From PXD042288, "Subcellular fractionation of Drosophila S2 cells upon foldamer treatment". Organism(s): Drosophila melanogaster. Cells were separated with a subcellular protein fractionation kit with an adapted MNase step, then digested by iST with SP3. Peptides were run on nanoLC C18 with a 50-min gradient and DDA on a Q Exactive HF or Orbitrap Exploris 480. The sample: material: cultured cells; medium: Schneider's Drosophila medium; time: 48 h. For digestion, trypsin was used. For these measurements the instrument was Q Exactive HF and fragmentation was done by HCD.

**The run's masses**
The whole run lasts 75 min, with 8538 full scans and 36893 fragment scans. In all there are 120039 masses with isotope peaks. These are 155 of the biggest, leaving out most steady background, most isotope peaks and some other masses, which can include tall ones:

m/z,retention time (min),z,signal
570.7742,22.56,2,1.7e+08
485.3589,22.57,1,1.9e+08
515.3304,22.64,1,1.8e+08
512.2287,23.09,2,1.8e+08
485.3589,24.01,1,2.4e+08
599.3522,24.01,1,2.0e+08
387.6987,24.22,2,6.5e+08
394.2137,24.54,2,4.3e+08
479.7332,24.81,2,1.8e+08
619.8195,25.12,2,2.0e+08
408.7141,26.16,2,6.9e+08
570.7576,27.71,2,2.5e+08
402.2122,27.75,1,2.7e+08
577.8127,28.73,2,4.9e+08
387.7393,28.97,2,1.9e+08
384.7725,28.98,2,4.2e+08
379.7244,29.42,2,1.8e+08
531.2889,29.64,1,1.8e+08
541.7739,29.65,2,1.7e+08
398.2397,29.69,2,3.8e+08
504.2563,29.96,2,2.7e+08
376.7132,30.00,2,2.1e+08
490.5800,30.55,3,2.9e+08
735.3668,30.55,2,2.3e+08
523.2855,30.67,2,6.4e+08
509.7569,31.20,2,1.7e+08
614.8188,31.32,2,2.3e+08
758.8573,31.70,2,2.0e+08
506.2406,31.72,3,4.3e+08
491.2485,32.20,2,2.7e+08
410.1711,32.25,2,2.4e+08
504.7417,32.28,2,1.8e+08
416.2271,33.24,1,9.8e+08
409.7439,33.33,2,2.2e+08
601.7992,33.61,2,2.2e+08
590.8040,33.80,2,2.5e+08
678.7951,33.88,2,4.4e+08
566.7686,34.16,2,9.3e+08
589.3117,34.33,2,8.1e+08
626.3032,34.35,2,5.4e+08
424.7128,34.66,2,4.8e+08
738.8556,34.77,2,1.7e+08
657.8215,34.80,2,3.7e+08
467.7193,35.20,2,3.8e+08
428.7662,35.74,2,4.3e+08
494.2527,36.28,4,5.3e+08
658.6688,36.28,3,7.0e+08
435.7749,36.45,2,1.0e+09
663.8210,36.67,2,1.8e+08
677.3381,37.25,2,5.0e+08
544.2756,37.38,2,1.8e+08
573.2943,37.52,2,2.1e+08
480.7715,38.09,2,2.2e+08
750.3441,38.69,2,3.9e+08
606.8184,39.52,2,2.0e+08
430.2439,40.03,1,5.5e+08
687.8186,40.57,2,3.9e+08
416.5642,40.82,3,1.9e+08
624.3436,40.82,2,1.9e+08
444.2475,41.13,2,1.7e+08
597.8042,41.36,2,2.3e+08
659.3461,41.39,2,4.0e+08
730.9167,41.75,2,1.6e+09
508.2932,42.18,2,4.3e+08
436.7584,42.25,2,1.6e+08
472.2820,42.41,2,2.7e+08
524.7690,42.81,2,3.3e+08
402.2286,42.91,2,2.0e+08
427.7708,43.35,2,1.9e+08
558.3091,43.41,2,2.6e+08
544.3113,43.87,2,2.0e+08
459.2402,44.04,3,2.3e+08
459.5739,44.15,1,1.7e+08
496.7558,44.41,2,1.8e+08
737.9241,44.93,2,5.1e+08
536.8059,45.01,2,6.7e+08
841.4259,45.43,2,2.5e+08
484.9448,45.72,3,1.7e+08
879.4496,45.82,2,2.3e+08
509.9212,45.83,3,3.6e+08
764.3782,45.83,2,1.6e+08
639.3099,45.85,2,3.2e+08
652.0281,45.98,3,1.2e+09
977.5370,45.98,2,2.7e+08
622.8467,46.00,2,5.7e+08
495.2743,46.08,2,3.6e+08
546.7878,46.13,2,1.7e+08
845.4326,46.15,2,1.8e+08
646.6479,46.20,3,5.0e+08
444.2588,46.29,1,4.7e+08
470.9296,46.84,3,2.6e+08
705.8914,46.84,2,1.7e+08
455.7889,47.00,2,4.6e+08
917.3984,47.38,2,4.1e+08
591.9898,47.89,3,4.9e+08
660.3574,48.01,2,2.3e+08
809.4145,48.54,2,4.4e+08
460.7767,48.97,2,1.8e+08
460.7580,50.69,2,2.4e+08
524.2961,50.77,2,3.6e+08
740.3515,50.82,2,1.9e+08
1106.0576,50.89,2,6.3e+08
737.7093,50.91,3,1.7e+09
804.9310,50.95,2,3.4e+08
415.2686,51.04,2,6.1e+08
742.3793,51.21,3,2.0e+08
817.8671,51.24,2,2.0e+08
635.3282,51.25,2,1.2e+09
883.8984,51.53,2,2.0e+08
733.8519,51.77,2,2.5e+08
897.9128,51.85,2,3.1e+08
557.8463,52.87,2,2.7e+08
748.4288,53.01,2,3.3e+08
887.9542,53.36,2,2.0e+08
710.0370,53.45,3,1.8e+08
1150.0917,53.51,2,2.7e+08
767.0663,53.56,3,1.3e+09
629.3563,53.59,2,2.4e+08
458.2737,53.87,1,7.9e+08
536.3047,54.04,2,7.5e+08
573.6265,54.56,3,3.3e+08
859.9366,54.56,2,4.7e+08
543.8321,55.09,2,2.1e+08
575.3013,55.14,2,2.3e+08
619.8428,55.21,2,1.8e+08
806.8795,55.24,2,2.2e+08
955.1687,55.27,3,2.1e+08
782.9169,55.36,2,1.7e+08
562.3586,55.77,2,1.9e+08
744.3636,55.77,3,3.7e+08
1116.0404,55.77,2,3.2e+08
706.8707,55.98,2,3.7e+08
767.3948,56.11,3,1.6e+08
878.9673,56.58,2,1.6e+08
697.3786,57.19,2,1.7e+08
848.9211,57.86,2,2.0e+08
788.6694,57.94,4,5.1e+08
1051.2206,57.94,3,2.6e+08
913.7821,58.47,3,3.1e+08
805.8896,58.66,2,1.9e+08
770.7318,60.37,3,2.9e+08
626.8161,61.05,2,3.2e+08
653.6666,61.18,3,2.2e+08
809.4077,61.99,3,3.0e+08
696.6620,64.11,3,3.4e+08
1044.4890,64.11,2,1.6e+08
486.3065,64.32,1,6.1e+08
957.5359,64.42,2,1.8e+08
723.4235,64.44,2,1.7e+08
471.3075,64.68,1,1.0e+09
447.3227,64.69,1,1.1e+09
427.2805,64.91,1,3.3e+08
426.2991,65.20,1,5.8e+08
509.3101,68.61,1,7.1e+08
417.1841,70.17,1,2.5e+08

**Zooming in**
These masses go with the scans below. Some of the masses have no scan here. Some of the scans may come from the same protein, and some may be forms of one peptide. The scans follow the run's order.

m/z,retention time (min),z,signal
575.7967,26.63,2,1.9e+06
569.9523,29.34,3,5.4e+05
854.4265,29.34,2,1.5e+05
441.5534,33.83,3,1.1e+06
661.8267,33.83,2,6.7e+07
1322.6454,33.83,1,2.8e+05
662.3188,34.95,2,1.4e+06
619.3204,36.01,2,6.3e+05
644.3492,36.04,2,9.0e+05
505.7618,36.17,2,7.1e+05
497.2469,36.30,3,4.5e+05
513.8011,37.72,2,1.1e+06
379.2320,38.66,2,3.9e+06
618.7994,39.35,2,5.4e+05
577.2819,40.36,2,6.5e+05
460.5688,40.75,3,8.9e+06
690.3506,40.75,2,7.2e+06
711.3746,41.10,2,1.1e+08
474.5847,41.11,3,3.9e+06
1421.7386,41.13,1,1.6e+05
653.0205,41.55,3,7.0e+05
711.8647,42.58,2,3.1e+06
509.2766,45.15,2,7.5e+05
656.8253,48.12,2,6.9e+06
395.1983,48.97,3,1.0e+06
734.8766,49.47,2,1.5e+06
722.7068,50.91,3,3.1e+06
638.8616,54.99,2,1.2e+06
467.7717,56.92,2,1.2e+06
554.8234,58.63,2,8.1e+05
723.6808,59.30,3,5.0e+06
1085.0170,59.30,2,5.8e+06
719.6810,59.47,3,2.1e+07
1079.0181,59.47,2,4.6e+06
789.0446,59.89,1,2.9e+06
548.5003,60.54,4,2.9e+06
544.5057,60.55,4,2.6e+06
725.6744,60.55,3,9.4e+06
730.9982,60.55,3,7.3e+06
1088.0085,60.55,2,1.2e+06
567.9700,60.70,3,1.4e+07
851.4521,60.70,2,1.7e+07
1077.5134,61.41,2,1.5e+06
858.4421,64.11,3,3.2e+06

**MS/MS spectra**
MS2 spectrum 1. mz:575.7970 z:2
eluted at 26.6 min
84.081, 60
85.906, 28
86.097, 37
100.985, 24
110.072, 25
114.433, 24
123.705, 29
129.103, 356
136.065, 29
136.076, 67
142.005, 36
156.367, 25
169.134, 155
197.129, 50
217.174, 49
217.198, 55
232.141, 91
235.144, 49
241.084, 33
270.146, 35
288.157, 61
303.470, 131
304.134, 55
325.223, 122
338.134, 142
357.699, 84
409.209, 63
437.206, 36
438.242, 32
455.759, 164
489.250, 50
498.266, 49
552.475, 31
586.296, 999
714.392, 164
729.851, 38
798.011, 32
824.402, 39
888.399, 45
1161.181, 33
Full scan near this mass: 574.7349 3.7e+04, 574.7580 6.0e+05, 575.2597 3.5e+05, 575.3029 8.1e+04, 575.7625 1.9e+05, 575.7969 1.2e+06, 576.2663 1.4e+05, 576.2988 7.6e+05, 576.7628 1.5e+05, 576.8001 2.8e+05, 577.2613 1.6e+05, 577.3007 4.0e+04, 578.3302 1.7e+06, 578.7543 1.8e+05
Labelled peaks:
| m/z | ion |
|---|---|
| 586.30 | y5 |
| 714.39 | y6 |
| 455.76 | y8 2+ |
| 169.13 | internal PV-CO |
| 338.13 | b3 |
| 325.22 | internal PVK |
| 232.14 | y2 |
| 357.70 | y6 2+ |
| 409.21 | a4 |
| 84.08 | Imm-K-NH3 |
| 489.25 | y4 |
| 197.13 | internal PV |
| 437.21 | b4 |
| 241.08 | b2 |
Top hit: (pyro)-QEPVKPQEGR (confidence 0.99)

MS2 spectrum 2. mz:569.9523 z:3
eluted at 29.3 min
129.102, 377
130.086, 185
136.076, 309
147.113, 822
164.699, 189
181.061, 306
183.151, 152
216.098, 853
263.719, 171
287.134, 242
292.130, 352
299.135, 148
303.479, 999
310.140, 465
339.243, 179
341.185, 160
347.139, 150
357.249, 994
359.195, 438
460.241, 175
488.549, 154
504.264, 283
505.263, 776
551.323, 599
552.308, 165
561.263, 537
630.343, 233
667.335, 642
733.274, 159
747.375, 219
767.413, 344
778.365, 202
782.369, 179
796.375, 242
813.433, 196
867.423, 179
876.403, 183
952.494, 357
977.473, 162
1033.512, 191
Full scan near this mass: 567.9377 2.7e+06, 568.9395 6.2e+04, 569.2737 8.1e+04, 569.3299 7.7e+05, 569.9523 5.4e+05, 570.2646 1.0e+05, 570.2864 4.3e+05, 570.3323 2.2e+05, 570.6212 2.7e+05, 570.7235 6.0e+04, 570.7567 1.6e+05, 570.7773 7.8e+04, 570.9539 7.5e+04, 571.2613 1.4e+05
Labelled peaks:
| m/z | ion |
|---|---|
| 216.10 | b2 |
| 147.11 | y1 |
| 667.34 | y13-NH3 2+ |
| 359.20 | y3 |
| 129.10 | y1-H2O |
| 952.49 | y9 |
| 767.41 | y7 |
| 287.13 | b3 |
| 630.34 | y6 |
| 130.09 | y1-NH3 |
| 460.24 | y4 |
| 341.19 | y3-H2O |
Top hit: SQAAGNNLNAHGITPDK (confidence 0.99)

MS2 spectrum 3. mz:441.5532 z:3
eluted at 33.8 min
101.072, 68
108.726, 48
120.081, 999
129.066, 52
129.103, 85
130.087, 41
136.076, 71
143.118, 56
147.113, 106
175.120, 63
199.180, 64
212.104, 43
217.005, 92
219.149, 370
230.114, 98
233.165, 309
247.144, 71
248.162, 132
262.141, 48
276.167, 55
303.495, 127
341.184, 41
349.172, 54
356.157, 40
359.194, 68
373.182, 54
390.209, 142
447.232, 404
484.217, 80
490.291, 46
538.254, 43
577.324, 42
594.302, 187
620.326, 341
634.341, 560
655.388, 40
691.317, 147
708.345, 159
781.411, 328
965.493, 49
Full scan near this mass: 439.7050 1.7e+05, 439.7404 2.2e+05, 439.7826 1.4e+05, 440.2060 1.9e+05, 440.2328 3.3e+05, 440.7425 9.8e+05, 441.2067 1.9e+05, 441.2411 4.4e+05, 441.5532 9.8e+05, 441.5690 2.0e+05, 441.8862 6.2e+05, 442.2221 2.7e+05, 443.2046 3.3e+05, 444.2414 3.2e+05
Labelled peaks:
| m/z | ion |
|---|---|
| 120.08 | Imm-F |
| 447.23 | y4 |
| 594.30 | y5 |
| 708.35 | y6 |
| 691.32 | y6-NH3 |
| 390.21 | y3 |
| 230.11 | b3 |
| 484.22 | b6-H2O |
| 101.07 | a2 |
| 175.12 | y1 |
| 276.17 | y2 |
| 373.18 | y3-NH3 |
| 129.07 | b2 |
| 965.49 | y9 |
| 212.10 | b3-H2O |
Top hit: GATQSGINFGNTR (confidence 0.99)
Looks chimeric with: VFGSLETK/2 at m/z 440.74, with y1 147.11, b2 247.14, y2 248.16, y4 490.29, y5 577.32, y6 634.34, y7 781.41

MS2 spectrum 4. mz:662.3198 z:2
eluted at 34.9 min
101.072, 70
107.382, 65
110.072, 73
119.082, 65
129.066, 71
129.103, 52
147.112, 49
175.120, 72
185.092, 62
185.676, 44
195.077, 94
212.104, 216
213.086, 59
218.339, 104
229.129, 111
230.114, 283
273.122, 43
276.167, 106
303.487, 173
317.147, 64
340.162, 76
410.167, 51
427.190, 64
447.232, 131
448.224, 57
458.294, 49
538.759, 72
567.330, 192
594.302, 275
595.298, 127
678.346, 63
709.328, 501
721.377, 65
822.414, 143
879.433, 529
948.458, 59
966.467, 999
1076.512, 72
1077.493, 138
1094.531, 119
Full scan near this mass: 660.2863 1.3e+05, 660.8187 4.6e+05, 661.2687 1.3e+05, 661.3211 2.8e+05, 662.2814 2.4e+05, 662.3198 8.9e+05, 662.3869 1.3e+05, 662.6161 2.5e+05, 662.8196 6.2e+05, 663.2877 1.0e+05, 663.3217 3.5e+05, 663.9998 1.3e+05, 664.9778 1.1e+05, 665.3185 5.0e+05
Compared with scan 3, this peptide measures about 0.99 Da heavier. The peaks in common include that scan's b2, b3, y1, y2, y4 and y5. Shifted by that mass: scan 3's y6 to 709.33, y9 to 966.47.
Labelled peaks:
| m/z | ion |
|---|---|
| 966.47 | y9 |
| 879.43 | y8 |
| 709.33 | y6 |
| 230.11 | b3 |
| 594.30 | y5 |
| 212.10 | b3-H2O |
| 822.41 | y7 |
| 1077.49 | y10-NH3 |
| 447.23 | y4 |
| 1094.53 | y10 |
| 276.17 | y2 |
| 340.16 | b4-H2O |
| 1076.51 | y10-H2O |
| 175.12 | y1 |
| 538.76 | y10-H2O 2+ |
| 129.07 | b2 |
| 101.07 | a2 |
| 317.15 | internal TQS |
| 427.19 | b5-H2O |
| 948.46 | y9-H2O |
| 273.12 | internal QSG |
Top hit: GATQSGIN(deam)FGNTR (confidence 0.99)

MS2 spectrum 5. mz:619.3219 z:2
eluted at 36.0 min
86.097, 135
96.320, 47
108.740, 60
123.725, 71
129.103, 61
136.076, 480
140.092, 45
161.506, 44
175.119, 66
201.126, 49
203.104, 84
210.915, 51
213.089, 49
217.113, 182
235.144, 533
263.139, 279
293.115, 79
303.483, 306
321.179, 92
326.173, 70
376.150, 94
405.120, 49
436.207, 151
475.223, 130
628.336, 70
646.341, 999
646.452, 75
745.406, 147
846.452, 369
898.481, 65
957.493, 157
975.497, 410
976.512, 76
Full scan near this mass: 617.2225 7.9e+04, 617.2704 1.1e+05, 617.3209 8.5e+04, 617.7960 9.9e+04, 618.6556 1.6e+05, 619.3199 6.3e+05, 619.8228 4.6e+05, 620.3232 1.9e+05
Labelled peaks:
| m/z | ion |
|---|---|
| 646.34 | y6 |
| 235.14 | a2 |
| 136.08 | Imm-Y |
| 975.50 | y9 |
| 846.45 | y8 |
| 263.14 | b2 |
| 957.49 | y9-H2O |
| 436.21 | y4 |
| 745.41 | y7 |
| 86.10 | Imm-L/I |
| 475.22 | b4-H2O |
| 321.18 | y3 |
| 293.12 | internal YE |
| 628.34 | y6-H2O |
| 326.17 | internal PID |
| 129.10 | y1-H2O |
Top hit: VYETVPIDSSK (confidence 0.99)

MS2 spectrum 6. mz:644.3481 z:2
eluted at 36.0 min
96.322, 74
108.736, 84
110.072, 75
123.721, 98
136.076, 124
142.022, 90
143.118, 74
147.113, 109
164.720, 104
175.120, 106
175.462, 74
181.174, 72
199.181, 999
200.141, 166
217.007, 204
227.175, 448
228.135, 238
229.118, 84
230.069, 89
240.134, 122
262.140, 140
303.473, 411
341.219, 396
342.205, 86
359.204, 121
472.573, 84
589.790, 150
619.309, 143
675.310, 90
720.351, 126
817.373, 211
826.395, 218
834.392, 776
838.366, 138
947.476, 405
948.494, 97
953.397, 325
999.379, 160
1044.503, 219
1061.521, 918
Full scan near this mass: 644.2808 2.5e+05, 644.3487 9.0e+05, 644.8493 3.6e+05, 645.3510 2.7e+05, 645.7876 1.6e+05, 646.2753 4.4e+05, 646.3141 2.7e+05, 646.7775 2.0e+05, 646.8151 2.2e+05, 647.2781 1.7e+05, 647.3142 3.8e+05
Labelled peaks:
| m/z | ion |
|---|---|
| 199.18 | a2 |
| 1061.52 | y10 |
| 834.39 | y8 |
| 227.18 | b2 |
| 947.48 | y9 |
| 341.22 | b3 |
| 228.14 | internal IN |
| 1044.50 | y10-NH3 |
| 817.37 | y8-NH3 |
| 200.14 | internal IN-CO |
| 619.31 | y6 |
| 262.14 | y2 |
| 720.35 | y7 |
| 147.11 | y1 |
Top hit: IININTNSGVDK (confidence 0.99)

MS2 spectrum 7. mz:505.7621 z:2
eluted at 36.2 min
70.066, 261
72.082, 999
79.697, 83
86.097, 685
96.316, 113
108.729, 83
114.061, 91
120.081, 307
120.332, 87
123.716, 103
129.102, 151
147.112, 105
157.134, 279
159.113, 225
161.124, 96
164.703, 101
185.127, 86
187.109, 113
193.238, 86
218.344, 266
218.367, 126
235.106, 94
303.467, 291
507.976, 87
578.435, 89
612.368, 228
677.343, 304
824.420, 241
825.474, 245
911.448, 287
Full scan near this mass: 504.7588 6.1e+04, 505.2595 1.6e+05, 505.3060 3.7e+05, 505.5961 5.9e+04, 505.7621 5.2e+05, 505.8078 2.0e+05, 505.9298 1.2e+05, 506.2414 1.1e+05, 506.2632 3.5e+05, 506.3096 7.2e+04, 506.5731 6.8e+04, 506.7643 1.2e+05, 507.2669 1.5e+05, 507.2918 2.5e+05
Labelled peaks:
| m/z | ion |
|---|---|
| 72.08 | Imm-V |
| 86.10 | Imm-L/I |
| 120.08 | Imm-F |
| 677.34 | y6 |
| 911.45 | y8 |
| 824.42 | y7 |
| 159.11 | a2 |
| 129.10 | y1-H2O |
| 187.11 | b2 |
| 147.11 | y1 |
| 235.11 | internal SF |
Top hit: VSFSINSEK (confidence 0.98)

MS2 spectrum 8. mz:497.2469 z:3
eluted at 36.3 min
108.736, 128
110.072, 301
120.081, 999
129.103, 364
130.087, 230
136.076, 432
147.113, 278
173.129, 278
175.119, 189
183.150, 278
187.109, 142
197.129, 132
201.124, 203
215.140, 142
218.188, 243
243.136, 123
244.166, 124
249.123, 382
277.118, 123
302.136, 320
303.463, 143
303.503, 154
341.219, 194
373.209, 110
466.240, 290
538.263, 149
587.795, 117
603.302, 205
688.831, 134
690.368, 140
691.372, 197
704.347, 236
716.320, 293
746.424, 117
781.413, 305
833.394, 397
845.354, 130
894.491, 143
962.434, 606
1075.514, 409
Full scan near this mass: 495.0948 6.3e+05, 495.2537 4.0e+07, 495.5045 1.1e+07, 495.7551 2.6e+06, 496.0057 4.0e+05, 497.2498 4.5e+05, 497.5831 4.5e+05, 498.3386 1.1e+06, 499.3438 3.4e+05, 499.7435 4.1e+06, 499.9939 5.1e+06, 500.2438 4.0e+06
Labelled peaks:
| m/z | ion |
|---|---|
| 962.43 | y7 |
| 136.08 | Imm-Y |
| 1075.51 | y8 |
| 833.39 | y6 |
| 302.14 | internal SDV |
| 110.07 | Imm-H |
| 466.24 | y3 |
| 173.13 | a2 |
| 704.35 | y5 |
| 603.30 | y4 |
| 201.12 | b2 |
| 175.12 | y1 |
| 538.26 | y8 2+ |
| 688.83 | y11 2+ |
| 587.80 | y9 2+ |
Top hit: ISDVLEETHYQR (confidence 0.99)

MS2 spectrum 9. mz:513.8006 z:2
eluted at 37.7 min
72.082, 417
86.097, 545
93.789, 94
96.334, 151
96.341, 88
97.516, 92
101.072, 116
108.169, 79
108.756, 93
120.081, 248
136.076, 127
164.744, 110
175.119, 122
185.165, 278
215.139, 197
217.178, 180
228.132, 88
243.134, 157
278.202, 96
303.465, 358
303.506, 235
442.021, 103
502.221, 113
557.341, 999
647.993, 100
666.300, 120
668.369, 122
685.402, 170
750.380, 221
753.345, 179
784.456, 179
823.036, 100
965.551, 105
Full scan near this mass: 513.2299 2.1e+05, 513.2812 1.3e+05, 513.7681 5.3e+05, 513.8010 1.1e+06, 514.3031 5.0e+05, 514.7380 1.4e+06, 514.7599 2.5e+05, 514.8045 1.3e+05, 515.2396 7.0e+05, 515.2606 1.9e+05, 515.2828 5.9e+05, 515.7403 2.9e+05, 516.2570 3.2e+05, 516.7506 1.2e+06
Labelled peaks:
| m/z | ion |
|---|---|
| 557.34 | y5 |
| 86.10 | Imm-L/I |
| 72.08 | Imm-V |
| 215.14 | a2 |
| 685.40 | y6 |
| 243.13 | b2 |
| 175.12 | y1 |
| 668.37 | y6-NH3 |
| 101.07 | Imm-Q |
Top hit: ELVQPLTAR (confidence 0.99)

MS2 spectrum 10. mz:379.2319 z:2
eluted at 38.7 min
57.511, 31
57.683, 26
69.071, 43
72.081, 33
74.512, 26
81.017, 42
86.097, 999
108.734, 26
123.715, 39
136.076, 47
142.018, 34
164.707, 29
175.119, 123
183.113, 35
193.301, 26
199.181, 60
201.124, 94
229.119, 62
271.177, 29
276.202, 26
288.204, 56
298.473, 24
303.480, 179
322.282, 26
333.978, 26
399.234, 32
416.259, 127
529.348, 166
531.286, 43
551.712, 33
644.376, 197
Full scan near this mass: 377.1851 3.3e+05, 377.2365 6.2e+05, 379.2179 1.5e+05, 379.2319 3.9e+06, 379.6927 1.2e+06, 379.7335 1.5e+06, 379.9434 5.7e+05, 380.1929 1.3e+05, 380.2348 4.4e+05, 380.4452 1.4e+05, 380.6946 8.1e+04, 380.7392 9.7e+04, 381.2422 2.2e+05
Labelled peaks:
| m/z | ion |
|---|---|
| 86.10 | Imm-L/I |
| 644.38 | y6 |
| 529.35 | y5 |
| 416.26 | y4 |
| 175.12 | y1 |
| 201.12 | a2 |
| 229.12 | b2 |
| 288.20 | y2 |
| 399.23 | y4-NH3 |
| 271.18 | y2-NH3 |
Top hit: LDIAGIR (confidence 0.90)

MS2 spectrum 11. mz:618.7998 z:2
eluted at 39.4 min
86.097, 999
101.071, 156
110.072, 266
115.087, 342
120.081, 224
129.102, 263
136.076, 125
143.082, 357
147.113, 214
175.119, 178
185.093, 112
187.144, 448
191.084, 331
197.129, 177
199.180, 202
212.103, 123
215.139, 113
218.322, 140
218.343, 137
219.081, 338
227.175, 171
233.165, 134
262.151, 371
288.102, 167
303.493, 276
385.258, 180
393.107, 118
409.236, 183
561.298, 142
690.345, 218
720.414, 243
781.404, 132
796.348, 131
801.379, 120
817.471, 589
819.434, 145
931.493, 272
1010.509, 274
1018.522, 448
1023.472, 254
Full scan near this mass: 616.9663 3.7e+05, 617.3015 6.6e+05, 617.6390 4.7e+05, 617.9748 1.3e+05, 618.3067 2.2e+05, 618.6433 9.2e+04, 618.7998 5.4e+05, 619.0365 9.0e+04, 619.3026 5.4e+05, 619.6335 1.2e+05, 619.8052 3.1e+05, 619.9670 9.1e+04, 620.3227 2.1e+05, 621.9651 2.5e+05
Labelled peaks:
| m/z | ion |
|---|---|
| 86.10 | Imm-L/I |
| 1018.52 | y9 |
| 262.15 | y2 |
| 219.08 | b2 |
| 191.08 | a2 |
| 931.49 | y8 |
| 690.35 | y6 |
| 175.12 | y1 |
| 288.10 | b3-H2O |
| 101.07 | Imm-Q |
| 561.30 | y5 |
| 801.38 | y7-NH3 |
Top hit: M(ox)ASLQEALDSR (confidence 0.99)

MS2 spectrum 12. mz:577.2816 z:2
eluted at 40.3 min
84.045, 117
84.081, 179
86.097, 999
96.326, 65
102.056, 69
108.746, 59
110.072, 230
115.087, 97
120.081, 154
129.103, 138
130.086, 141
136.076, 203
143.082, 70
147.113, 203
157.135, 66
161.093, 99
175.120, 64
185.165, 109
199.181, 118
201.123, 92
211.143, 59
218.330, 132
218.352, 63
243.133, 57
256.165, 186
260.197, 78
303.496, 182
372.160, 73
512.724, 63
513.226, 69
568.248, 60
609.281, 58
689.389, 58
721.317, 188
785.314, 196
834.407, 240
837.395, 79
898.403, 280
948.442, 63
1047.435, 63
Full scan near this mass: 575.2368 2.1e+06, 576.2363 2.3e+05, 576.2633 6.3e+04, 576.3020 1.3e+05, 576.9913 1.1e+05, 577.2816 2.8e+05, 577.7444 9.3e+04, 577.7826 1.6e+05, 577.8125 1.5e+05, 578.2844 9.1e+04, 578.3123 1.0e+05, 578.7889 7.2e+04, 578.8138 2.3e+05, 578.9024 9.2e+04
Labelled peaks:
| m/z | ion |
|---|---|
| 86.10 | Imm-L/I |
| 898.40 | y7 |
| 147.11 | y1 |
| 785.31 | y6 |
| 721.32 | y6-CH4SO |
| 256.17 | b3 |
| 84.08 | Imm-K-NH3 |
| 120.08 | Imm-F |
| 130.09 | y1-NH3 |
| 129.10 | y1-H2O |
| 115.09 | a2 |
| 143.08 | b2 |
Top hit: AAILDNDFM(ox)K (confidence 0.90)

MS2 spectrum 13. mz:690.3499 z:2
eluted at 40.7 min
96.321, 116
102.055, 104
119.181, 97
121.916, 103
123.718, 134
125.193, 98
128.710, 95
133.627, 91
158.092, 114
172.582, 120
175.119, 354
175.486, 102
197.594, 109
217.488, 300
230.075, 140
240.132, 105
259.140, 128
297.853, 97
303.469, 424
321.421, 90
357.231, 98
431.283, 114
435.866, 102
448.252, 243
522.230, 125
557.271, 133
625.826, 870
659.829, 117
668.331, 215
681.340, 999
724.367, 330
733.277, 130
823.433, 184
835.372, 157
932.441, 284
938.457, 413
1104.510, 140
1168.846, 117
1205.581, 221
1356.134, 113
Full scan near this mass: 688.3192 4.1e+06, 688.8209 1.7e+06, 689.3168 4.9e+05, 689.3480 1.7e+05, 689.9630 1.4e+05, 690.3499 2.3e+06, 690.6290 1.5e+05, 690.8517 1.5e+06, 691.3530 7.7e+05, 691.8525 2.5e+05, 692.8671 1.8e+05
Labelled peaks:
| m/z | ion |
|---|---|
| 681.34 | precursor-H2O 2+ |
| 625.83 | y11 2+ |
| 938.46 | y8 |
| 175.12 | y1 |
| 724.37 | y6 |
| 932.44 | b8 |
| 448.25 | y4 |
| 1205.58 | b11 |
| 823.43 | y7 |
| 557.27 | b5 |
| 259.14 | y2-NH3 |
| 158.09 | y1-NH3 |
| 102.06 | a1 |
Top hit: EGVRDVFETATR (confidence 0.99)

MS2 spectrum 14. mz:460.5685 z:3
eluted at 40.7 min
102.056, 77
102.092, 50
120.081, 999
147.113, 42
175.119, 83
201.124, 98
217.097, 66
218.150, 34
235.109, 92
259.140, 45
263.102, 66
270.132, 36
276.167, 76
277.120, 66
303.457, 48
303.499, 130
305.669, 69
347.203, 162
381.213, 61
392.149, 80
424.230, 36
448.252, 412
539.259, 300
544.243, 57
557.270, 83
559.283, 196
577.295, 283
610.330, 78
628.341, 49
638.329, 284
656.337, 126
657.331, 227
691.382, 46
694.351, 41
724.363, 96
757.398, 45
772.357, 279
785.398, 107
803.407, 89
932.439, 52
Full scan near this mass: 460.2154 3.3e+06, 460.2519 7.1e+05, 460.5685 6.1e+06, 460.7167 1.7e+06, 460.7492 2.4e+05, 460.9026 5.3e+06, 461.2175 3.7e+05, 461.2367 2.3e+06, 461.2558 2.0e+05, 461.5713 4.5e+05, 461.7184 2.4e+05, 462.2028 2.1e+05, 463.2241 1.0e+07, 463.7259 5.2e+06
The same neutral mass as scan 13, in a different charge state and at about the same time. Recurring here: that scan's b5, y1, y4 and y6.
Labelled peaks:
| m/z | ion |
|---|---|
| 120.08 | Imm-F |
| 448.25 | y4 |
| 539.26 | b5-H2O |
| 638.33 | b6-H2O |
| 577.30 | y5 |
| 559.28 | y5-H2O |
| 347.20 | y3 |
| 656.34 | b6 |
| 785.40 | b7-H2O |
| 724.36 | y6 |
| 803.41 | b7 |
| 175.12 | y1 |
| 557.27 | b5 |
| 102.06 | a1 |
| 276.17 | y2 |
| 277.12 | internal FE |
| 628.34 | a6 |
| 259.14 | y2-NH3 |
| 424.23 | b4-H2O |
| 270.13 | b5-H2O 2+ |
Top hit: EGVRDVFETATR (confidence 0.99)

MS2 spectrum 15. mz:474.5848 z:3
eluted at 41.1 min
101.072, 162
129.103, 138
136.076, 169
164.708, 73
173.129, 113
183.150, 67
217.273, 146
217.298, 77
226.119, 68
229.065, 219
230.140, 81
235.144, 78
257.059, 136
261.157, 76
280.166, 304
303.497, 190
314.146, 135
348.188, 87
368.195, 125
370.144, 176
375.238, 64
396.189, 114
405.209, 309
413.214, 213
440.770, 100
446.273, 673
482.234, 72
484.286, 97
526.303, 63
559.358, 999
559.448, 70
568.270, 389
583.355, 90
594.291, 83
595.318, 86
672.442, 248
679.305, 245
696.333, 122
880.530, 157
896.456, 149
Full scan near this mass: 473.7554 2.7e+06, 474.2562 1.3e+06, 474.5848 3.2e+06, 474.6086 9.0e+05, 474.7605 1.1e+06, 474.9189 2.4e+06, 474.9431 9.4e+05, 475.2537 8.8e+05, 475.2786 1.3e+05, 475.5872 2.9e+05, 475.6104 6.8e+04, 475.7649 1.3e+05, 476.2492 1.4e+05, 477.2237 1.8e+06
Labelled peaks:
| m/z | ion |
|---|---|
| 568.27 | y5 |
| 405.21 | y4 |
| 679.31 | y6-NH3 |
| 413.21 | b5 |
| 136.08 | Imm-Y |
| 101.07 | a2 |
| 896.46 | y8 |
| 129.10 | y1-H2O |
| 314.15 | b4 |
| 696.33 | y6 |
| 396.19 | b5-NH3 |
| 348.19 | y3 |
| 595.32 | b7-H2O |
| 261.16 | y2 |
| 526.30 | b6 |
Top hit: AGANVISLQYGSNK (confidence 0.99)

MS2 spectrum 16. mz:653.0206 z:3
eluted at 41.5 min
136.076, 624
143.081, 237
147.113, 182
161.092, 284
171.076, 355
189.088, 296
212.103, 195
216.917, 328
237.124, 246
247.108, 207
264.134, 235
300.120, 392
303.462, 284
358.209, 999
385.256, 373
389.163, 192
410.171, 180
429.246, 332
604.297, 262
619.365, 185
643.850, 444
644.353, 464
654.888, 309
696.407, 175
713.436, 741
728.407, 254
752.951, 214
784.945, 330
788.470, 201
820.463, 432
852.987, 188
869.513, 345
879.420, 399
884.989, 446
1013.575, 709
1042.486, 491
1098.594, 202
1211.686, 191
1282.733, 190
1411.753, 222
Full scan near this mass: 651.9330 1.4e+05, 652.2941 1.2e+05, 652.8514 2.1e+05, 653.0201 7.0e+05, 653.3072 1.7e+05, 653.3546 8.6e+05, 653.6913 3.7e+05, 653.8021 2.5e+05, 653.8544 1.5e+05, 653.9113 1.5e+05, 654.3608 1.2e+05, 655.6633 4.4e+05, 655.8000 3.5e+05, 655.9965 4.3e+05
Labelled peaks:
| m/z | ion |
|---|---|
| 358.21 | y3 |
| 884.99 | y16 2+ |
| 820.46 | y15 2+ |
| 300.12 | b3-H2O |
| 171.08 | b2-H2O |
| 429.25 | y4 |
| 784.95 | y14 2+ |
| 654.89 | y12 2+ |
| 189.09 | b2 |
| 161.09 | a2 |
| 728.41 | y13 2+ |
| 752.95 | y14-CH4SO 2+ |
| 788.47 | y15-CH4SO 2+ |
| 389.16 | b4 |
| 852.99 | y16-CH4SO 2+ |
| 619.37 | y11 2+ |
| 147.11 | y1 |
| 696.41 | y13-CH4SO 2+ |
Top hit: STEALM(ox)ATRPEVIIAPNK (confidence 0.99)

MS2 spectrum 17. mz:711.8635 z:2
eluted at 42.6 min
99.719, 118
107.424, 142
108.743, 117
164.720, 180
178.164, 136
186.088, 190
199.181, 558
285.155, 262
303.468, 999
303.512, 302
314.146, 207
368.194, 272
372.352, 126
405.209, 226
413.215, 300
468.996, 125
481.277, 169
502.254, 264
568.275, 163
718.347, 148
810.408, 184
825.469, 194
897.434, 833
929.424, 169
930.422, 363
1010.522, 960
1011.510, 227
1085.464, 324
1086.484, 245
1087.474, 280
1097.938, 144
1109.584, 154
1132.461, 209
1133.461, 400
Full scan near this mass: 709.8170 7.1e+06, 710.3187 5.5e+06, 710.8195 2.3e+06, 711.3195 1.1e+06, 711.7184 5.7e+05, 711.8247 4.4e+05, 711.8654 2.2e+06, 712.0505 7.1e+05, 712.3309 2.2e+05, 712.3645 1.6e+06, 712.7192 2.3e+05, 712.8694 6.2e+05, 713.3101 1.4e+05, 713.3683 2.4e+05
Compared with scan 15, this peptide measures about 0.98 Da heavier. The peaks in common include scan 15's b4, b5, y4 and y5. Moved by the same mass: that scan's y8 to 897.43.
Labelled peaks:
| m/z | ion |
|---|---|
| 1010.52 | y9 |
| 897.43 | y8 |
| 413.22 | b5 |
| 285.16 | internal ANV |
| 405.21 | y4 |
| 314.15 | b4 |
| 810.41 | y7 |
| 568.28 | y5 |
| 1109.58 | y10 |
Top hit: AGANVISLQ(deam)YGSNK (confidence 0.85); or something else (confidence 0.15)

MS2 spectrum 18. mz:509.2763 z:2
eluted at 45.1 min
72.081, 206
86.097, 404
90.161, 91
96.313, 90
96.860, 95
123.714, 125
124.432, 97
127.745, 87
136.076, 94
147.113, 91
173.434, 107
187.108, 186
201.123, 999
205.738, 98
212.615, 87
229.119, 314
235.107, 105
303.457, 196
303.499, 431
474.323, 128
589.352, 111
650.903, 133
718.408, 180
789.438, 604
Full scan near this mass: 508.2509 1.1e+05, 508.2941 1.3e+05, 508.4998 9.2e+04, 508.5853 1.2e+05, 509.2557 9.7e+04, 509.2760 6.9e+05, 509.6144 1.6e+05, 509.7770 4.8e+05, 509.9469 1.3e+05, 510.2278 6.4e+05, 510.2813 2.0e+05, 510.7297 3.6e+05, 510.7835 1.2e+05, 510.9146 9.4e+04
Labelled peaks:
| m/z | ion |
|---|---|
| 201.12 | a2 |
| 789.44 | y7 |
| 86.10 | Imm-L/I |
| 229.12 | b2 |
| 718.41 | y6 |
| 474.32 | y4 |
| 589.35 | y5 |
| 147.11 | y1 |
Top hit: DLAEDTLIK (confidence 0.99)

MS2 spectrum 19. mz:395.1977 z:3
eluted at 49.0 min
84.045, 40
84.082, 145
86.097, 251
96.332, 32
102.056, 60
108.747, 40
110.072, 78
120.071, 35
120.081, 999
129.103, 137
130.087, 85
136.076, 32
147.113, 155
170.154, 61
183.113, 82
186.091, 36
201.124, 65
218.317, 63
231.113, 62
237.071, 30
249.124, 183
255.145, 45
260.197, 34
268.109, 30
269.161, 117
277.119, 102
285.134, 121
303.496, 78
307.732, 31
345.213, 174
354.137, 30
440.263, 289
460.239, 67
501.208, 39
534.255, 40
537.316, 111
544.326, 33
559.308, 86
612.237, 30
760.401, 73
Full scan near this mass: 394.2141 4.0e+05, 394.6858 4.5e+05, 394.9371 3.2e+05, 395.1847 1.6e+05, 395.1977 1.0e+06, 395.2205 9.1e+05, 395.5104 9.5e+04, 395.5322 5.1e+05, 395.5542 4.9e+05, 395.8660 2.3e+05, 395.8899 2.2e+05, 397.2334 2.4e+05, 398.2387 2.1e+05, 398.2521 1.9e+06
Labelled peaks:
| m/z | ion |
|---|---|
| 120.08 | Imm-F |
| 86.10 | Imm-L/I |
| 249.12 | a2 |
| 147.11 | y1 |
| 84.08 | Imm-K-NH3 |
| 129.10 | y1-H2O |
| 285.13 | internal HF |
| 277.12 | b2 |
| 130.09 | y1-NH3 |
| 110.07 | Imm-H |
| 760.40 | y6 |
| 102.06 | Imm-E |
| 84.05 | Imm-E-H2O |
| 501.21 | internal FTDH |
| 260.20 | y2 |
| 544.33 | y4 |
Top hit: FEFTDHFLK (confidence 0.85); or something else (confidence 0.15)

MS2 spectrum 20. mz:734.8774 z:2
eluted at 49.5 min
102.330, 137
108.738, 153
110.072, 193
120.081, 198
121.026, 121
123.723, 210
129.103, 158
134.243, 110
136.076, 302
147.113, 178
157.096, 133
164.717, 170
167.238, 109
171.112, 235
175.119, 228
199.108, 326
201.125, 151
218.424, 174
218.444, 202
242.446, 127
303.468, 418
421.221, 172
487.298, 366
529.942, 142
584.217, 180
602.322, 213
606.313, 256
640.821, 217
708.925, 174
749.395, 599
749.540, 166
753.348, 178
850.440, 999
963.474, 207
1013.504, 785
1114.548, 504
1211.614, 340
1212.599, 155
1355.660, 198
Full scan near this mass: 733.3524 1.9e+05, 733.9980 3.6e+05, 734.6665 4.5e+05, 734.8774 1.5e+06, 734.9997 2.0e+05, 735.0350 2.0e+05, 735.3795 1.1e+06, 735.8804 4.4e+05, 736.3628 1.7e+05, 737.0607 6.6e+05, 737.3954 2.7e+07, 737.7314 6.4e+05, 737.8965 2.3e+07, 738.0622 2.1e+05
Labelled peaks:
| m/z | ion |
|---|---|
| 850.44 | y7 |
| 1013.50 | y8 |
| 749.40 | y6 |
| 1114.55 | y9 |
| 487.30 | y4 |
| 1211.61 | y10 |
| 199.11 | internal PT |
| 136.08 | Imm-Y |
| 606.31 | y10 2+ |
| 171.11 | b2 |
| 175.12 | y1 |
| 640.82 | y11-H2O 2+ |
| 602.32 | y5 |
| 120.08 | Imm-F |
| 1355.66 | y12 |
Top hit: LGSPTYTFDLAQR (confidence 0.99)

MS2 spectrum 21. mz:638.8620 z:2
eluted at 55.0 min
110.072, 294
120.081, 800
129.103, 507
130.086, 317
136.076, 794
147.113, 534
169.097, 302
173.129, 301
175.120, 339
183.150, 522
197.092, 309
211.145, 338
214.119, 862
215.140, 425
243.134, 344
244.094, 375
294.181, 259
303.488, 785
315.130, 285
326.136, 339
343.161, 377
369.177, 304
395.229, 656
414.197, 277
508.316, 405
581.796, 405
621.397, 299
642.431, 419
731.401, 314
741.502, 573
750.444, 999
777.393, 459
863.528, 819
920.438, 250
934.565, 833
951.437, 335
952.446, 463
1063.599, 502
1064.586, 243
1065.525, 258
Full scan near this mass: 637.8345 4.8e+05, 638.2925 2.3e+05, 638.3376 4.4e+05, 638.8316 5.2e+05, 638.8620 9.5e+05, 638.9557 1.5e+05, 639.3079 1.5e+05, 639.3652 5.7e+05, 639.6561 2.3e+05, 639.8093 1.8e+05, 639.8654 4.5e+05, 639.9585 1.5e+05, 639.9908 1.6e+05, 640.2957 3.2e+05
Labelled peaks:
| m/z | ion |
|---|---|
| 750.44 | y6 |
| 214.12 | b2 |
| 934.57 | y8 |
| 863.53 | y7 |
| 120.08 | Imm-F |
| 395.23 | y3 |
| 147.11 | y1 |
| 129.10 | y1-H2O |
| 1063.60 | y9 |
| 215.14 | internal IT |
| 508.32 | y4 |
| 343.16 | b3 |
| 244.09 | internal NE |
| 243.13 | internal IE |
| 326.14 | b3-NH3 |
| 130.09 | y1-NH3 |
| 197.09 | b2-NH3 |
| 621.40 | y5 |
| 315.13 | internal NEA |
| 414.20 | b4 |
| 294.18 | y2 |
Top hit: VNEAIEIITFK (confidence 0.99)

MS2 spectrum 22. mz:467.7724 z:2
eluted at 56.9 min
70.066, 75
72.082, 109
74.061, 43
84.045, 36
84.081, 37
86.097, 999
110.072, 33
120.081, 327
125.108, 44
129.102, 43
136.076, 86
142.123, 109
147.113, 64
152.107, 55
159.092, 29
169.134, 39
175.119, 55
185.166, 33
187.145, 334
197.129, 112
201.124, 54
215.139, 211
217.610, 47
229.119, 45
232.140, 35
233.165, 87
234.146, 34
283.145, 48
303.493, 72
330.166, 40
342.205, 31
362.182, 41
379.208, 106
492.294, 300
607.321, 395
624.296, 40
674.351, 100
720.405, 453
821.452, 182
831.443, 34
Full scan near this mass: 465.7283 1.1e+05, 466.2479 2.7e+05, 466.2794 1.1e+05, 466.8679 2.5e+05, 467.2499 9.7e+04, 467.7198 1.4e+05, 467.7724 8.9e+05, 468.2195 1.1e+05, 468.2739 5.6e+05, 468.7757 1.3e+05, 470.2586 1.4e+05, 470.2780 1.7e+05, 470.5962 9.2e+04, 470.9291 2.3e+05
Labelled peaks:
| m/z | ion |
|---|---|
| 86.10 | Imm-L/I |
| 720.41 | y6 |
| 607.32 | y5 |
| 187.15 | a2 |
| 120.08 | Imm-F |
| 492.29 | y4 |
| 215.14 | b2 |
| 821.45 | y7 |
| 197.13 | b2-H2O |
| 379.21 | y3 |
| 175.12 | y1 |
| 201.12 | internal LD-CO |
| 229.12 | internal LD |
| 74.06 | Imm-T |
| 362.18 | y3-NH3 |
| 330.17 | internal TLD |
| 232.14 | y2 |
| 342.21 | internal LDL |
Top hit: LTLDLFGR (confidence 0.99)

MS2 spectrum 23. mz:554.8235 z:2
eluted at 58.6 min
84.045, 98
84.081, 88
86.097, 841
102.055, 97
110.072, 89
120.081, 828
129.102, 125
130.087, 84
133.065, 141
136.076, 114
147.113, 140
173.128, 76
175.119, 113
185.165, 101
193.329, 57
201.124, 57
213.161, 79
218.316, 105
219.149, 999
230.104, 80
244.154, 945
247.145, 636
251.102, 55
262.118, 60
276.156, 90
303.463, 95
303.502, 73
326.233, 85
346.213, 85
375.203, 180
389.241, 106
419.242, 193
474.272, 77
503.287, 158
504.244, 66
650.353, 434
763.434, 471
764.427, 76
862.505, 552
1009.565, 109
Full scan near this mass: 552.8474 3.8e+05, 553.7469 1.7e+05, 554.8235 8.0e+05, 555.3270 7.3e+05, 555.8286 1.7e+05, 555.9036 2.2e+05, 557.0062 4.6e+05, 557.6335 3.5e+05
Labelled peaks:
| m/z | ion |
|---|---|
| 219.15 | a2 |
| 86.10 | Imm-L/I |
| 120.08 | Imm-F |
| 247.15 | b2 |
| 862.51 | y7 |
| 763.43 | y6 |
| 650.35 | y5 |
| 375.20 | internal IFN |
| 503.29 | y4 |
| 147.11 | y1 |
| 129.10 | y1-H2O |
| 1009.57 | y8 |
| 389.24 | y3 |
| 185.17 | internal VI-CO |
| 84.05 | Imm-E-H2O |
| 102.06 | Imm-E |
| 276.16 | y2 |
| 84.08 | Imm-K-NH3 |
| 346.21 | b3 |
| 130.09 | y1-NH3 |
| 213.16 | internal VI |
| 474.27 | internal VIFN |
| 504.24 | internal FNLE |
| 262.12 | internal FN |
Top hit: VFVIFNLEK (confidence 0.99)

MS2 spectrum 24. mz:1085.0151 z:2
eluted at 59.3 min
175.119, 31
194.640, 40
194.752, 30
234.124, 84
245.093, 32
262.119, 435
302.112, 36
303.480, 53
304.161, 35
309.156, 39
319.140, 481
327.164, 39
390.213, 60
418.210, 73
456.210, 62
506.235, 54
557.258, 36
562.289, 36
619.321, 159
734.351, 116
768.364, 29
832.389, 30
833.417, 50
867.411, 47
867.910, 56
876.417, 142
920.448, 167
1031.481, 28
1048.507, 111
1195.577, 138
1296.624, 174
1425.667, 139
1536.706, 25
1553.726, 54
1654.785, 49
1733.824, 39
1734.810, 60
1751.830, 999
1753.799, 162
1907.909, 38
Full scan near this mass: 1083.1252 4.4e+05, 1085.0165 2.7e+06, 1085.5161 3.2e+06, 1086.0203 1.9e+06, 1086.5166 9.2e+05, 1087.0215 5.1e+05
Labelled peaks:
| m/z | ion |
|---|---|
| 1751.83 | y14 |
| 319.14 | b3 |
| 262.12 | b2 |
| 1296.62 | y10 |
| 920.45 | y7 |
| 619.32 | y4 |
| 876.42 | y14 2+ |
| 1425.67 | y11 |
| 1195.58 | y9 |
| 734.35 | y5 |
| 1048.51 | y8 |
| 234.12 | a2 |
| 418.21 | b4 |
| 456.21 | internal PTQE |
| 1734.81 | y14-NH3 |
| 390.21 | a4 |
| 867.91 | y14-NH3 2+ |
| 506.24 | y3 |
| 1553.73 | y12 |
| 833.42 | y6 |
| 1654.79 | y13 |
| 867.41 | y14-H2O 2+ |
| 1733.82 | y14-H2O |
| 1907.91 | y16 |
| 302.11 | b3-NH3 |
| 557.26 | internal PTQET |
| 304.16 | y2 |
| 245.09 | b2-NH3 |
| 175.12 | y1 |
| 768.36 | y12-H2O 2+ |
| 1031.48 | y8-NH3 |
| 1536.71 | y12-NH3 |
Top hit: NFGVPTQETFQSVDLW(ox)ER (confidence 0.90)

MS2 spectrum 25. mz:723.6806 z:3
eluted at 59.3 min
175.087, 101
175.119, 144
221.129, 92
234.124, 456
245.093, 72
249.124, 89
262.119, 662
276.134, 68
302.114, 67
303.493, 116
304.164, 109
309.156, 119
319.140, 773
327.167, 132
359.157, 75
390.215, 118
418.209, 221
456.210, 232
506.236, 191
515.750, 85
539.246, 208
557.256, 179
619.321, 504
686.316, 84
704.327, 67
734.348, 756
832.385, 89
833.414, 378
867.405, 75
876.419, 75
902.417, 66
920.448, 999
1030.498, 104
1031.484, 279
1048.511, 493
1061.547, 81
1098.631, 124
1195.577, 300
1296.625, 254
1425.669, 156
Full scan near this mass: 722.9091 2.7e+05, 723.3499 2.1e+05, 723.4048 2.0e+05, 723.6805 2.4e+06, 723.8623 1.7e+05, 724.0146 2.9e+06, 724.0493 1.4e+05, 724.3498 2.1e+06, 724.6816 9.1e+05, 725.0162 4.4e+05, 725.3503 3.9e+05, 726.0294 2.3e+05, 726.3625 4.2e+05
Same neutral mass as scan 24, in a different charge state and at about the same time. Shared peaks include scan 24's y5, y6, y7, y8, y9, y10, y11 and y14 2+.
Labelled peaks:
| m/z | ion |
|---|---|
| 920.45 | y7 |
| 319.14 | b3 |
| 734.35 | y5 |
| 262.12 | b2 |
| 619.32 | y4 |
| 1048.51 | y8 |
| 234.12 | a2 |
| 833.41 | y6 |
| 1195.58 | y9 |
| 1031.48 | y8-NH3 |
| 1296.63 | y10 |
| 456.21 | internal PTQE |
| 418.21 | b4 |
| 506.24 | y3 |
| 557.26 | internal PTQET |
| 1425.67 | y11 |
| 175.12 | y1 |
| 327.17 | internal PTQ |
| 309.16 | internal PTQ-H2O |
| 390.22 | a4 |
| 304.16 | y2 |
| 1030.50 | y8-H2O |
| 221.13 | internal TF-CO |
| 249.12 | internal TF |
| 515.75 | y8-H2O 2+ |
| 876.42 | y14 2+ |
| 359.16 | internal TQE |
| 867.41 | y14-H2O 2+ |
| 245.09 | b2-NH3 |
| 276.13 | internal FQ |
| 704.33 | y11-H2O 2+ |
| 302.11 | b3-NH3 |
Top hit: NFGVPTQETFQSVDLW(ox)ER (confidence 0.90)

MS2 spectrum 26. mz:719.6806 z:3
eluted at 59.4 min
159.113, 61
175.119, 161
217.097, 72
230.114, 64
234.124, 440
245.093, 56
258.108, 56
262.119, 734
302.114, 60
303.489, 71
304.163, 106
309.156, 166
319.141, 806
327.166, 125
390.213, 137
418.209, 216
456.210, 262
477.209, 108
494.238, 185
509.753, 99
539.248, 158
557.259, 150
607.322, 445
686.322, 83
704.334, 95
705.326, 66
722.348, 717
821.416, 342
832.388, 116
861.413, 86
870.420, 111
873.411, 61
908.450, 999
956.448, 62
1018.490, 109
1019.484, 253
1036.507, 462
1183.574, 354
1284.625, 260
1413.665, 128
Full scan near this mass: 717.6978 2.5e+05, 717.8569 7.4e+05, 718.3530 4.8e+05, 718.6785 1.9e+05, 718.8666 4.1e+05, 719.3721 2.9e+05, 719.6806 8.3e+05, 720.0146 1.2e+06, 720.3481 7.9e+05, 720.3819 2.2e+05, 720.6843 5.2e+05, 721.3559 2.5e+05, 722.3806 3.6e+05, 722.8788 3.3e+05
Relative to scan 24, this peptide measures about 12.00 Da lighter. The peaks in common include that scan's b2, b3, b4, y1 and y2. Moved by the same mass: that scan's y3 to 494.24, y4 to 607.32, y5 to 722.35, y6 to 821.42, y7 to 908.45.
Labelled peaks:
| m/z | ion |
|---|---|
| 908.45 | y7 |
| 319.14 | b3 |
| 262.12 | b2 |
| 722.35 | y5 |
| 1036.51 | y8 |
| 607.32 | y4 |
| 234.12 | a2 |
| 1183.57 | y9 |
| 821.42 | y6 |
| 456.21 | internal PTQE |
| 1284.63 | y10 |
| 1019.48 | y8-NH3 |
| 418.21 | b4 |
| 494.24 | y3 |
| 309.16 | internal PTQ-H2O |
| 175.12 | y1 |
| 557.26 | internal PTQET |
| 390.21 | a4 |
| 1413.67 | y11 |
| 327.17 | internal PTQ |
| 870.42 | y14 2+ |
| 1018.49 | y8-H2O |
| 477.21 | y3-NH3 |
| 304.16 | y2 |
| 509.75 | y8-H2O 2+ |
| 704.33 | y5-H2O |
| 861.41 | y14-H2O 2+ |
| 705.33 | y5-NH3 |
| 230.11 | internal TQ |
| 956.45 | b9-H2O |
| 873.41 | b8 |
| 302.11 | b3-NH3 |
| 245.09 | b2-NH3 |
| 258.11 | internal QE |
Top hit: NFGVPTQETFQSVDLW(kyn)ER (confidence 0.90)

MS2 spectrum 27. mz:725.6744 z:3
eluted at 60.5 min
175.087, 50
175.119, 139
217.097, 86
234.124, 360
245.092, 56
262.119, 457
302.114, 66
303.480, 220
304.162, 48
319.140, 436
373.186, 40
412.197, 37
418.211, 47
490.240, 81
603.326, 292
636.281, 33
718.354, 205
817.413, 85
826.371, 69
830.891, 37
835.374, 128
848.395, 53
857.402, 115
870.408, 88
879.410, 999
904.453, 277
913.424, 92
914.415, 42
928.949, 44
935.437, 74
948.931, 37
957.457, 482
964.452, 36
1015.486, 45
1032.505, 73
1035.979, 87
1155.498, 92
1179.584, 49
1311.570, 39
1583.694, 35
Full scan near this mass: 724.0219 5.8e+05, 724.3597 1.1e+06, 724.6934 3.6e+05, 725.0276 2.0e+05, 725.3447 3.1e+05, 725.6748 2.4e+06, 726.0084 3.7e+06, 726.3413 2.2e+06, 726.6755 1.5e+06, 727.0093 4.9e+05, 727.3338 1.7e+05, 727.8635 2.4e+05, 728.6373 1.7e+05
Compared with scan 25, this peptide measures about 5.98 Da heavier. Shared peaks include that scan's b2, b3, b4, y1 and y2. Shifted by that mass, divided by the ion's charge: scan 25's y14 2+ to 879.41.
Labelled peaks:
| m/z | ion |
|---|---|
| 879.41 | y14 2+ |
| 957.46 | y16 2+ |
| 262.12 | b2 |
| 319.14 | b3 |
| 234.12 | a2 |
| 603.33 | y4 |
| 904.45 | y7 |
| 718.35 | y5 |
| 175.12 | y1 |
| 870.41 | y14-H2O 2+ |
| 490.24 | y3 |
| 1032.51 | y8 |
| 302.11 | b3-NH3 |
| 245.09 | b2-NH3 |
| 1179.58 | y9 |
| 304.16 | y2 |
| 418.21 | b4 |
| 1015.49 | y8-NH3 |
| 928.95 | y15 2+ |
| 830.89 | y13 2+ |
Top hit: NFGVPTQETFQSVDLWER with a sodium ion in place of a proton (+21.982 Da) (unlocalised) (confidence 0.90)

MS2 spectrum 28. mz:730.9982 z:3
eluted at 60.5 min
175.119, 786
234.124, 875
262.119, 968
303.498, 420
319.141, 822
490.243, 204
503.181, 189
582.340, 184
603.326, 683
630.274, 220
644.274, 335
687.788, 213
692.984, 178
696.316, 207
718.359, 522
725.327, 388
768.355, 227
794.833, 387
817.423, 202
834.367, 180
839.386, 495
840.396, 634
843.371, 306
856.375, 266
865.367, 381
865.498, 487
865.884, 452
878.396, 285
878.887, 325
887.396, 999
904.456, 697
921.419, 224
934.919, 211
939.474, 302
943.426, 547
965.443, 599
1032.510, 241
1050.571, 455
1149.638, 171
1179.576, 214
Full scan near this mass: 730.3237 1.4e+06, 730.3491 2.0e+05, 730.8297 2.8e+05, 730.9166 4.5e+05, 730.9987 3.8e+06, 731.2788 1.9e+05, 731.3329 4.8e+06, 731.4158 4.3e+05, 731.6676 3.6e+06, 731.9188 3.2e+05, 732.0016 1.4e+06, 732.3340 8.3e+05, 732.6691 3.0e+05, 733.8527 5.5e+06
Compared with scan 27, the neutral mass is about 15.97 Da heavier. Recurring here: scan 27's b3, y1, y3, y4, y5, y7, y8 and y9. Shifted by that mass, divided by the ion's charge: scan 27's y14 2+ to 887.40, y16 2+ to 965.44.
Labelled peaks:
| m/z | ion |
|---|---|
| 887.40 | y14 2+ |
| 262.12 | b2 |
| 234.12 | a2 |
| 319.14 | b3 |
| 175.12 | y1 |
| 904.46 | y7 |
| 603.33 | y4 |
| 965.44 | y16 2+ |
| 718.36 | y5 |
| 725.33 | precursor-NH3 3+ |
| 878.89 | y14-NH3 2+ |
| 878.40 | y14-H2O 2+ |
| 1032.51 | y8 |
| 1179.58 | y9 |
| 490.24 | y3 |
| 817.42 | y6 |
| 692.98 | y17 3+ |
Top hit: NFGVPTQETFQSVDLWER with a calcium ion in place of two protons (+37.947 Da) (unlocalised) (confidence 0.90)

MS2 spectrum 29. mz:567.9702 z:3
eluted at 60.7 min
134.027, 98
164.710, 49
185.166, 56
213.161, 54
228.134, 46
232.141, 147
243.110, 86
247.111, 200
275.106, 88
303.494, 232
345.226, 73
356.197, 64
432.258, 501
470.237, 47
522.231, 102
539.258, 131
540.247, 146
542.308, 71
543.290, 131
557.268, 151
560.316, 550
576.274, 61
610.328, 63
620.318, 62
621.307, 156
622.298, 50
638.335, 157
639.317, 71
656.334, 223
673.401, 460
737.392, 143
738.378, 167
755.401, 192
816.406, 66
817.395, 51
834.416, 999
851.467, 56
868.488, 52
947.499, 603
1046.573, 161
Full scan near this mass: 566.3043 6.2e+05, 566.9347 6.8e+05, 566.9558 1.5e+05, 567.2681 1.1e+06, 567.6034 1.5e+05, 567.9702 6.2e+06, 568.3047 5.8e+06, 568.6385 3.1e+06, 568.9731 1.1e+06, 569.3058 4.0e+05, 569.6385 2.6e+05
Labelled peaks:
| m/z | ion |
|---|---|
| 834.42 | y7 |
| 947.50 | y8 |
| 560.32 | y5 |
| 432.26 | y4 |
| 673.40 | y6 |
| 656.33 | b6 |
| 247.11 | internal IC[+58.0055]-CO |
| 755.40 | b7 |
| 738.38 | b7-NH3 |
| 1046.57 | y9 |
| 557.27 | b5 |
| 232.14 | y2 |
| 540.25 | b5-NH3 |
| 737.39 | b7-H2O |
| 539.26 | b5-H2O |
| 543.29 | y5-NH3 |
| 275.11 | internal IC[+58.0055] |
| 243.11 | b2 |
| 345.23 | y3 |
| 639.32 | b6-NH3 |
| 542.31 | y5-H2O |
| 816.41 | y7-H2O |
| 356.20 | b3 |
| 851.47 | b8-NH3 |
| 185.17 | internal VI-CO |
| 213.16 | internal VI |
| 868.49 | b8 |
| 817.40 | y7-NH3 |
| 470.24 | b4 |
| 228.13 | internal NL |
Top hit: QNLNSVVIC[+58.0055]LQSLGR (confidence 0.90)

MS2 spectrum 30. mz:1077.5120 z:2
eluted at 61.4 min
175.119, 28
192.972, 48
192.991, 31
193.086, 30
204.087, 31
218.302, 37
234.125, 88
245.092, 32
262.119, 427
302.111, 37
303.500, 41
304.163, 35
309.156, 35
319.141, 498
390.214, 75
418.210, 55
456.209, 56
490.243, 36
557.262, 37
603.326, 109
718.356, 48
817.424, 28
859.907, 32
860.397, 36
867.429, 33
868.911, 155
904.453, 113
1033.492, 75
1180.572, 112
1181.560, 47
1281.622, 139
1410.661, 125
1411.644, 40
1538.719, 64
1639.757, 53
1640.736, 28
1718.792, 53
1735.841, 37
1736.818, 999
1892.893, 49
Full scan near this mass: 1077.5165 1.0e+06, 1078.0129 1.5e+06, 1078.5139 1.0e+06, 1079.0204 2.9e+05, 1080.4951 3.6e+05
Compared with scan 26, the neutral mass is about 3.01 Da lighter. The peaks in common include that scan's b2, b3, b4, y1 and y2. Moved by the same mass, divided by the ion's charge: that scan's y8 to 1033.49, y9 to 1180.57, y10 to 1281.62, y11 to 1410.66, y14 2+ to 868.91.
Labelled peaks:
| m/z | ion |
|---|---|
| 1736.82 | y14 |
| 319.14 | b3 |
| 262.12 | b2 |
| 868.91 | y14 2+ |
| 1281.62 | y10 |
| 1410.66 | y11 |
| 904.45 | y7 |
| 1180.57 | y9 |
| 603.33 | y4 |
| 234.13 | a2 |
| 390.21 | a4 |
| 1033.49 | y8 |
| 1538.72 | y12 |
| 456.21 | internal PTQE |
| 418.21 | b4 |
| 1718.79 | y14-H2O |
| 1639.76 | y13 |
| 1892.89 | y16 |
| 718.36 | y5 |
| 557.26 | internal PTQET |
| 302.11 | b3-NH3 |
| 860.40 | y14-NH3 2+ |
| 490.24 | y3 |
| 304.16 | y2 |
| 245.09 | b2-NH3 |
| 859.91 | y14-H2O 2+ |
| 817.42 | y6 |
| 175.12 | y1 |
Top hit: NFGVPTQETFQ(deam)SVDLWER (confidence 0.99)

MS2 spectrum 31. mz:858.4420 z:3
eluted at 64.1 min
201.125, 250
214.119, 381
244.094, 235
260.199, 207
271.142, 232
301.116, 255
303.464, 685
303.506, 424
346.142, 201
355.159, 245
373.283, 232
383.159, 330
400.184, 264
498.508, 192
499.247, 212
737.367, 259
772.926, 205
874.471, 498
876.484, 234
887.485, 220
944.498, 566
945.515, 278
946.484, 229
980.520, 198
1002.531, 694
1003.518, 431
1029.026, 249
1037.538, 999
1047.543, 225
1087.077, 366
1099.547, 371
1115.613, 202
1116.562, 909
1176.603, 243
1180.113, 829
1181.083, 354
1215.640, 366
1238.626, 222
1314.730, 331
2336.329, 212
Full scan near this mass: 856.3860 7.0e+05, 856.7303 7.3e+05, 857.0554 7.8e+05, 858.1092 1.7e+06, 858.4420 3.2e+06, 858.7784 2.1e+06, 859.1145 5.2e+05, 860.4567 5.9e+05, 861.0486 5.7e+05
Labelled peaks: -
Top hit: no peptide assigned

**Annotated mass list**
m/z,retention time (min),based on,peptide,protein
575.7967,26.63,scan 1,(pyro)-QEPVKPQEGR,Rho1
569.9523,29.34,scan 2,SQAAGNNLNAHGITPDK,hyd
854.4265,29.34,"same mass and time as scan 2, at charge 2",SQAAGNNLNAHGITPDK,hyd
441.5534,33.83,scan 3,GATQSGINFGNTR,Chd64
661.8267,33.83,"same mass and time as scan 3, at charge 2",GATQSGINFGNTR,Chd64
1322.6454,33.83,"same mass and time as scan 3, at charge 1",GATQSGINFGNTR,Chd64
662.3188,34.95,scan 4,GATQSGIN(deam)FGNTR,Chd64
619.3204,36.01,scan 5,VYETVPIDSSK,hyd
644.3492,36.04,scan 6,IININTNSGVDK,hyd
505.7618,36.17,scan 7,VSFSINSEK,hyd
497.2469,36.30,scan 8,ISDVLEETHYQR,for
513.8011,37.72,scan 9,ELVQPLTAR,RE31086p (Q9VP36)
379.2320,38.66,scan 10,LDIAGIR,shot
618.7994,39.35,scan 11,M(ox)ASLQEALDSR,shot
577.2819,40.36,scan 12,AAILDNDFM(ox)K,for
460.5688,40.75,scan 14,EGVRDVFETATR,Rho1
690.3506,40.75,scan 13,EGVRDVFETATR,Rho1
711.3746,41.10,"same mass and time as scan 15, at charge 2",AGANVISLQYGSNK,Chd64
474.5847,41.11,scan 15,AGANVISLQYGSNK,Chd64
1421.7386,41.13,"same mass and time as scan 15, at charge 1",AGANVISLQYGSNK,Chd64
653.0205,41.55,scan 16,STEALM(ox)ATRPEVIIAPNK,hyd
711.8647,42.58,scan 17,AGANVISLQ(deam)YGSNK,Chd64
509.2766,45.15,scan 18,DLAEDTLIK,for
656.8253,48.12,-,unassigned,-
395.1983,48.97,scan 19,FEFTDHFLK,RE31086p (Q9VP36)
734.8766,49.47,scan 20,LGSPTYTFDLAQR,hyd
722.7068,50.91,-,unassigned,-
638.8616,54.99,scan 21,VNEAIEIITFK,hyd
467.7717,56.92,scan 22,LTLDLFGR,hyd
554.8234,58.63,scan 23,VFVIFNLEK,hyd
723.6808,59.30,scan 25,NFGVPTQETFQSVDLW(ox)ER,Chd64
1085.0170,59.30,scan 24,NFGVPTQETFQSVDLW(ox)ER,Chd64
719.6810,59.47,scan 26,NFGVPTQETFQSVDLW(kyn)ER,Chd64
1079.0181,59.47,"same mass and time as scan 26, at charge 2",NFGVPTQETFQSVDLW(kyn)ER,Chd64
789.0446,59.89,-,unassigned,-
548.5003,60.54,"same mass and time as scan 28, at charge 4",NFGVPTQETFQSVDLWER with a calcium ion in place of two protons (+37.947 Da); the site is not settled,Chd64
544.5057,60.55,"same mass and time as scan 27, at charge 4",NFGVPTQETFQSVDLWER with a sodium ion in place of a proton (+21.982 Da); the site is not settled,Chd64
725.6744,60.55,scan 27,"NFGVPTQETFQSVDLWER, carrying a sodium ion in place of a proton (+21.982 Da) at an undetermined site",Chd64
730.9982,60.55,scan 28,"NFGVPTQETFQSVDLWER plus a calcium ion in place of two protons (+37.947 Da), site not determined",Chd64
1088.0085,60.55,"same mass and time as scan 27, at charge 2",NFGVPTQETFQSVDLWER + a sodium ion in place of a proton (+21.982 Da) (site open),Chd64
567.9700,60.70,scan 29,QNLNSVVIC[+58.0055]LQSLGR,Chd64
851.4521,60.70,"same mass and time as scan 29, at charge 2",QNLNSVVIC[+58.0055]LQSLGR,Chd64
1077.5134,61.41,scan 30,NFGVPTQETFQ(deam)SVDLWER,Chd64
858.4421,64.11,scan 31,unassigned,-

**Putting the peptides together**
- Scans 1, 13 and 14: 2 peptides of Ras-like GTP-binding protein Rho1 (Rho1, P48148). These scans cover residues 136-145 and 165-176 of its 192 residues.
- Scans 2, 5, 6, 7, 16, 20, 21, 22 and 23: 9 peptides of E3 ubiquitin-protein ligase hyd (hyd, P51592). These scans cover residues 69-77, 563-591, 1116-1128, 1490-1498, 2118-2128, 2190-2207, 2293-2300 and 2549-2559 of its 2885 residues.
- Scans 3, 4, 15, 17, 24, 25, 26, 27, 28, 29 and 30: 4 peptides of Transgelin (Chd64, Q9VZI1). These scans cover residues 99-131 and 160-186 of its 188 residues.
- Scans 8, 12 and 18: 3 peptides of cGMP-dependent protein kinase, isozyme 2 forms cD4/T1/T3A/T3B (for, Q03043). These scans cover residues 513-522 and 641-661 of its 1088 residues.
- Scans 9 and 19: 2 peptides of RE31086p (Dmel\CG5664, Q9VP36). These scans cover residues 508-516 and 590-598 of its 711 residues.
- Scans 10 and 11: 2 peptides of Short stop, isoform H (shot, A1Z9J3). These scans cover residues 1496-1502 and 5430-5440 of its 8805 residues.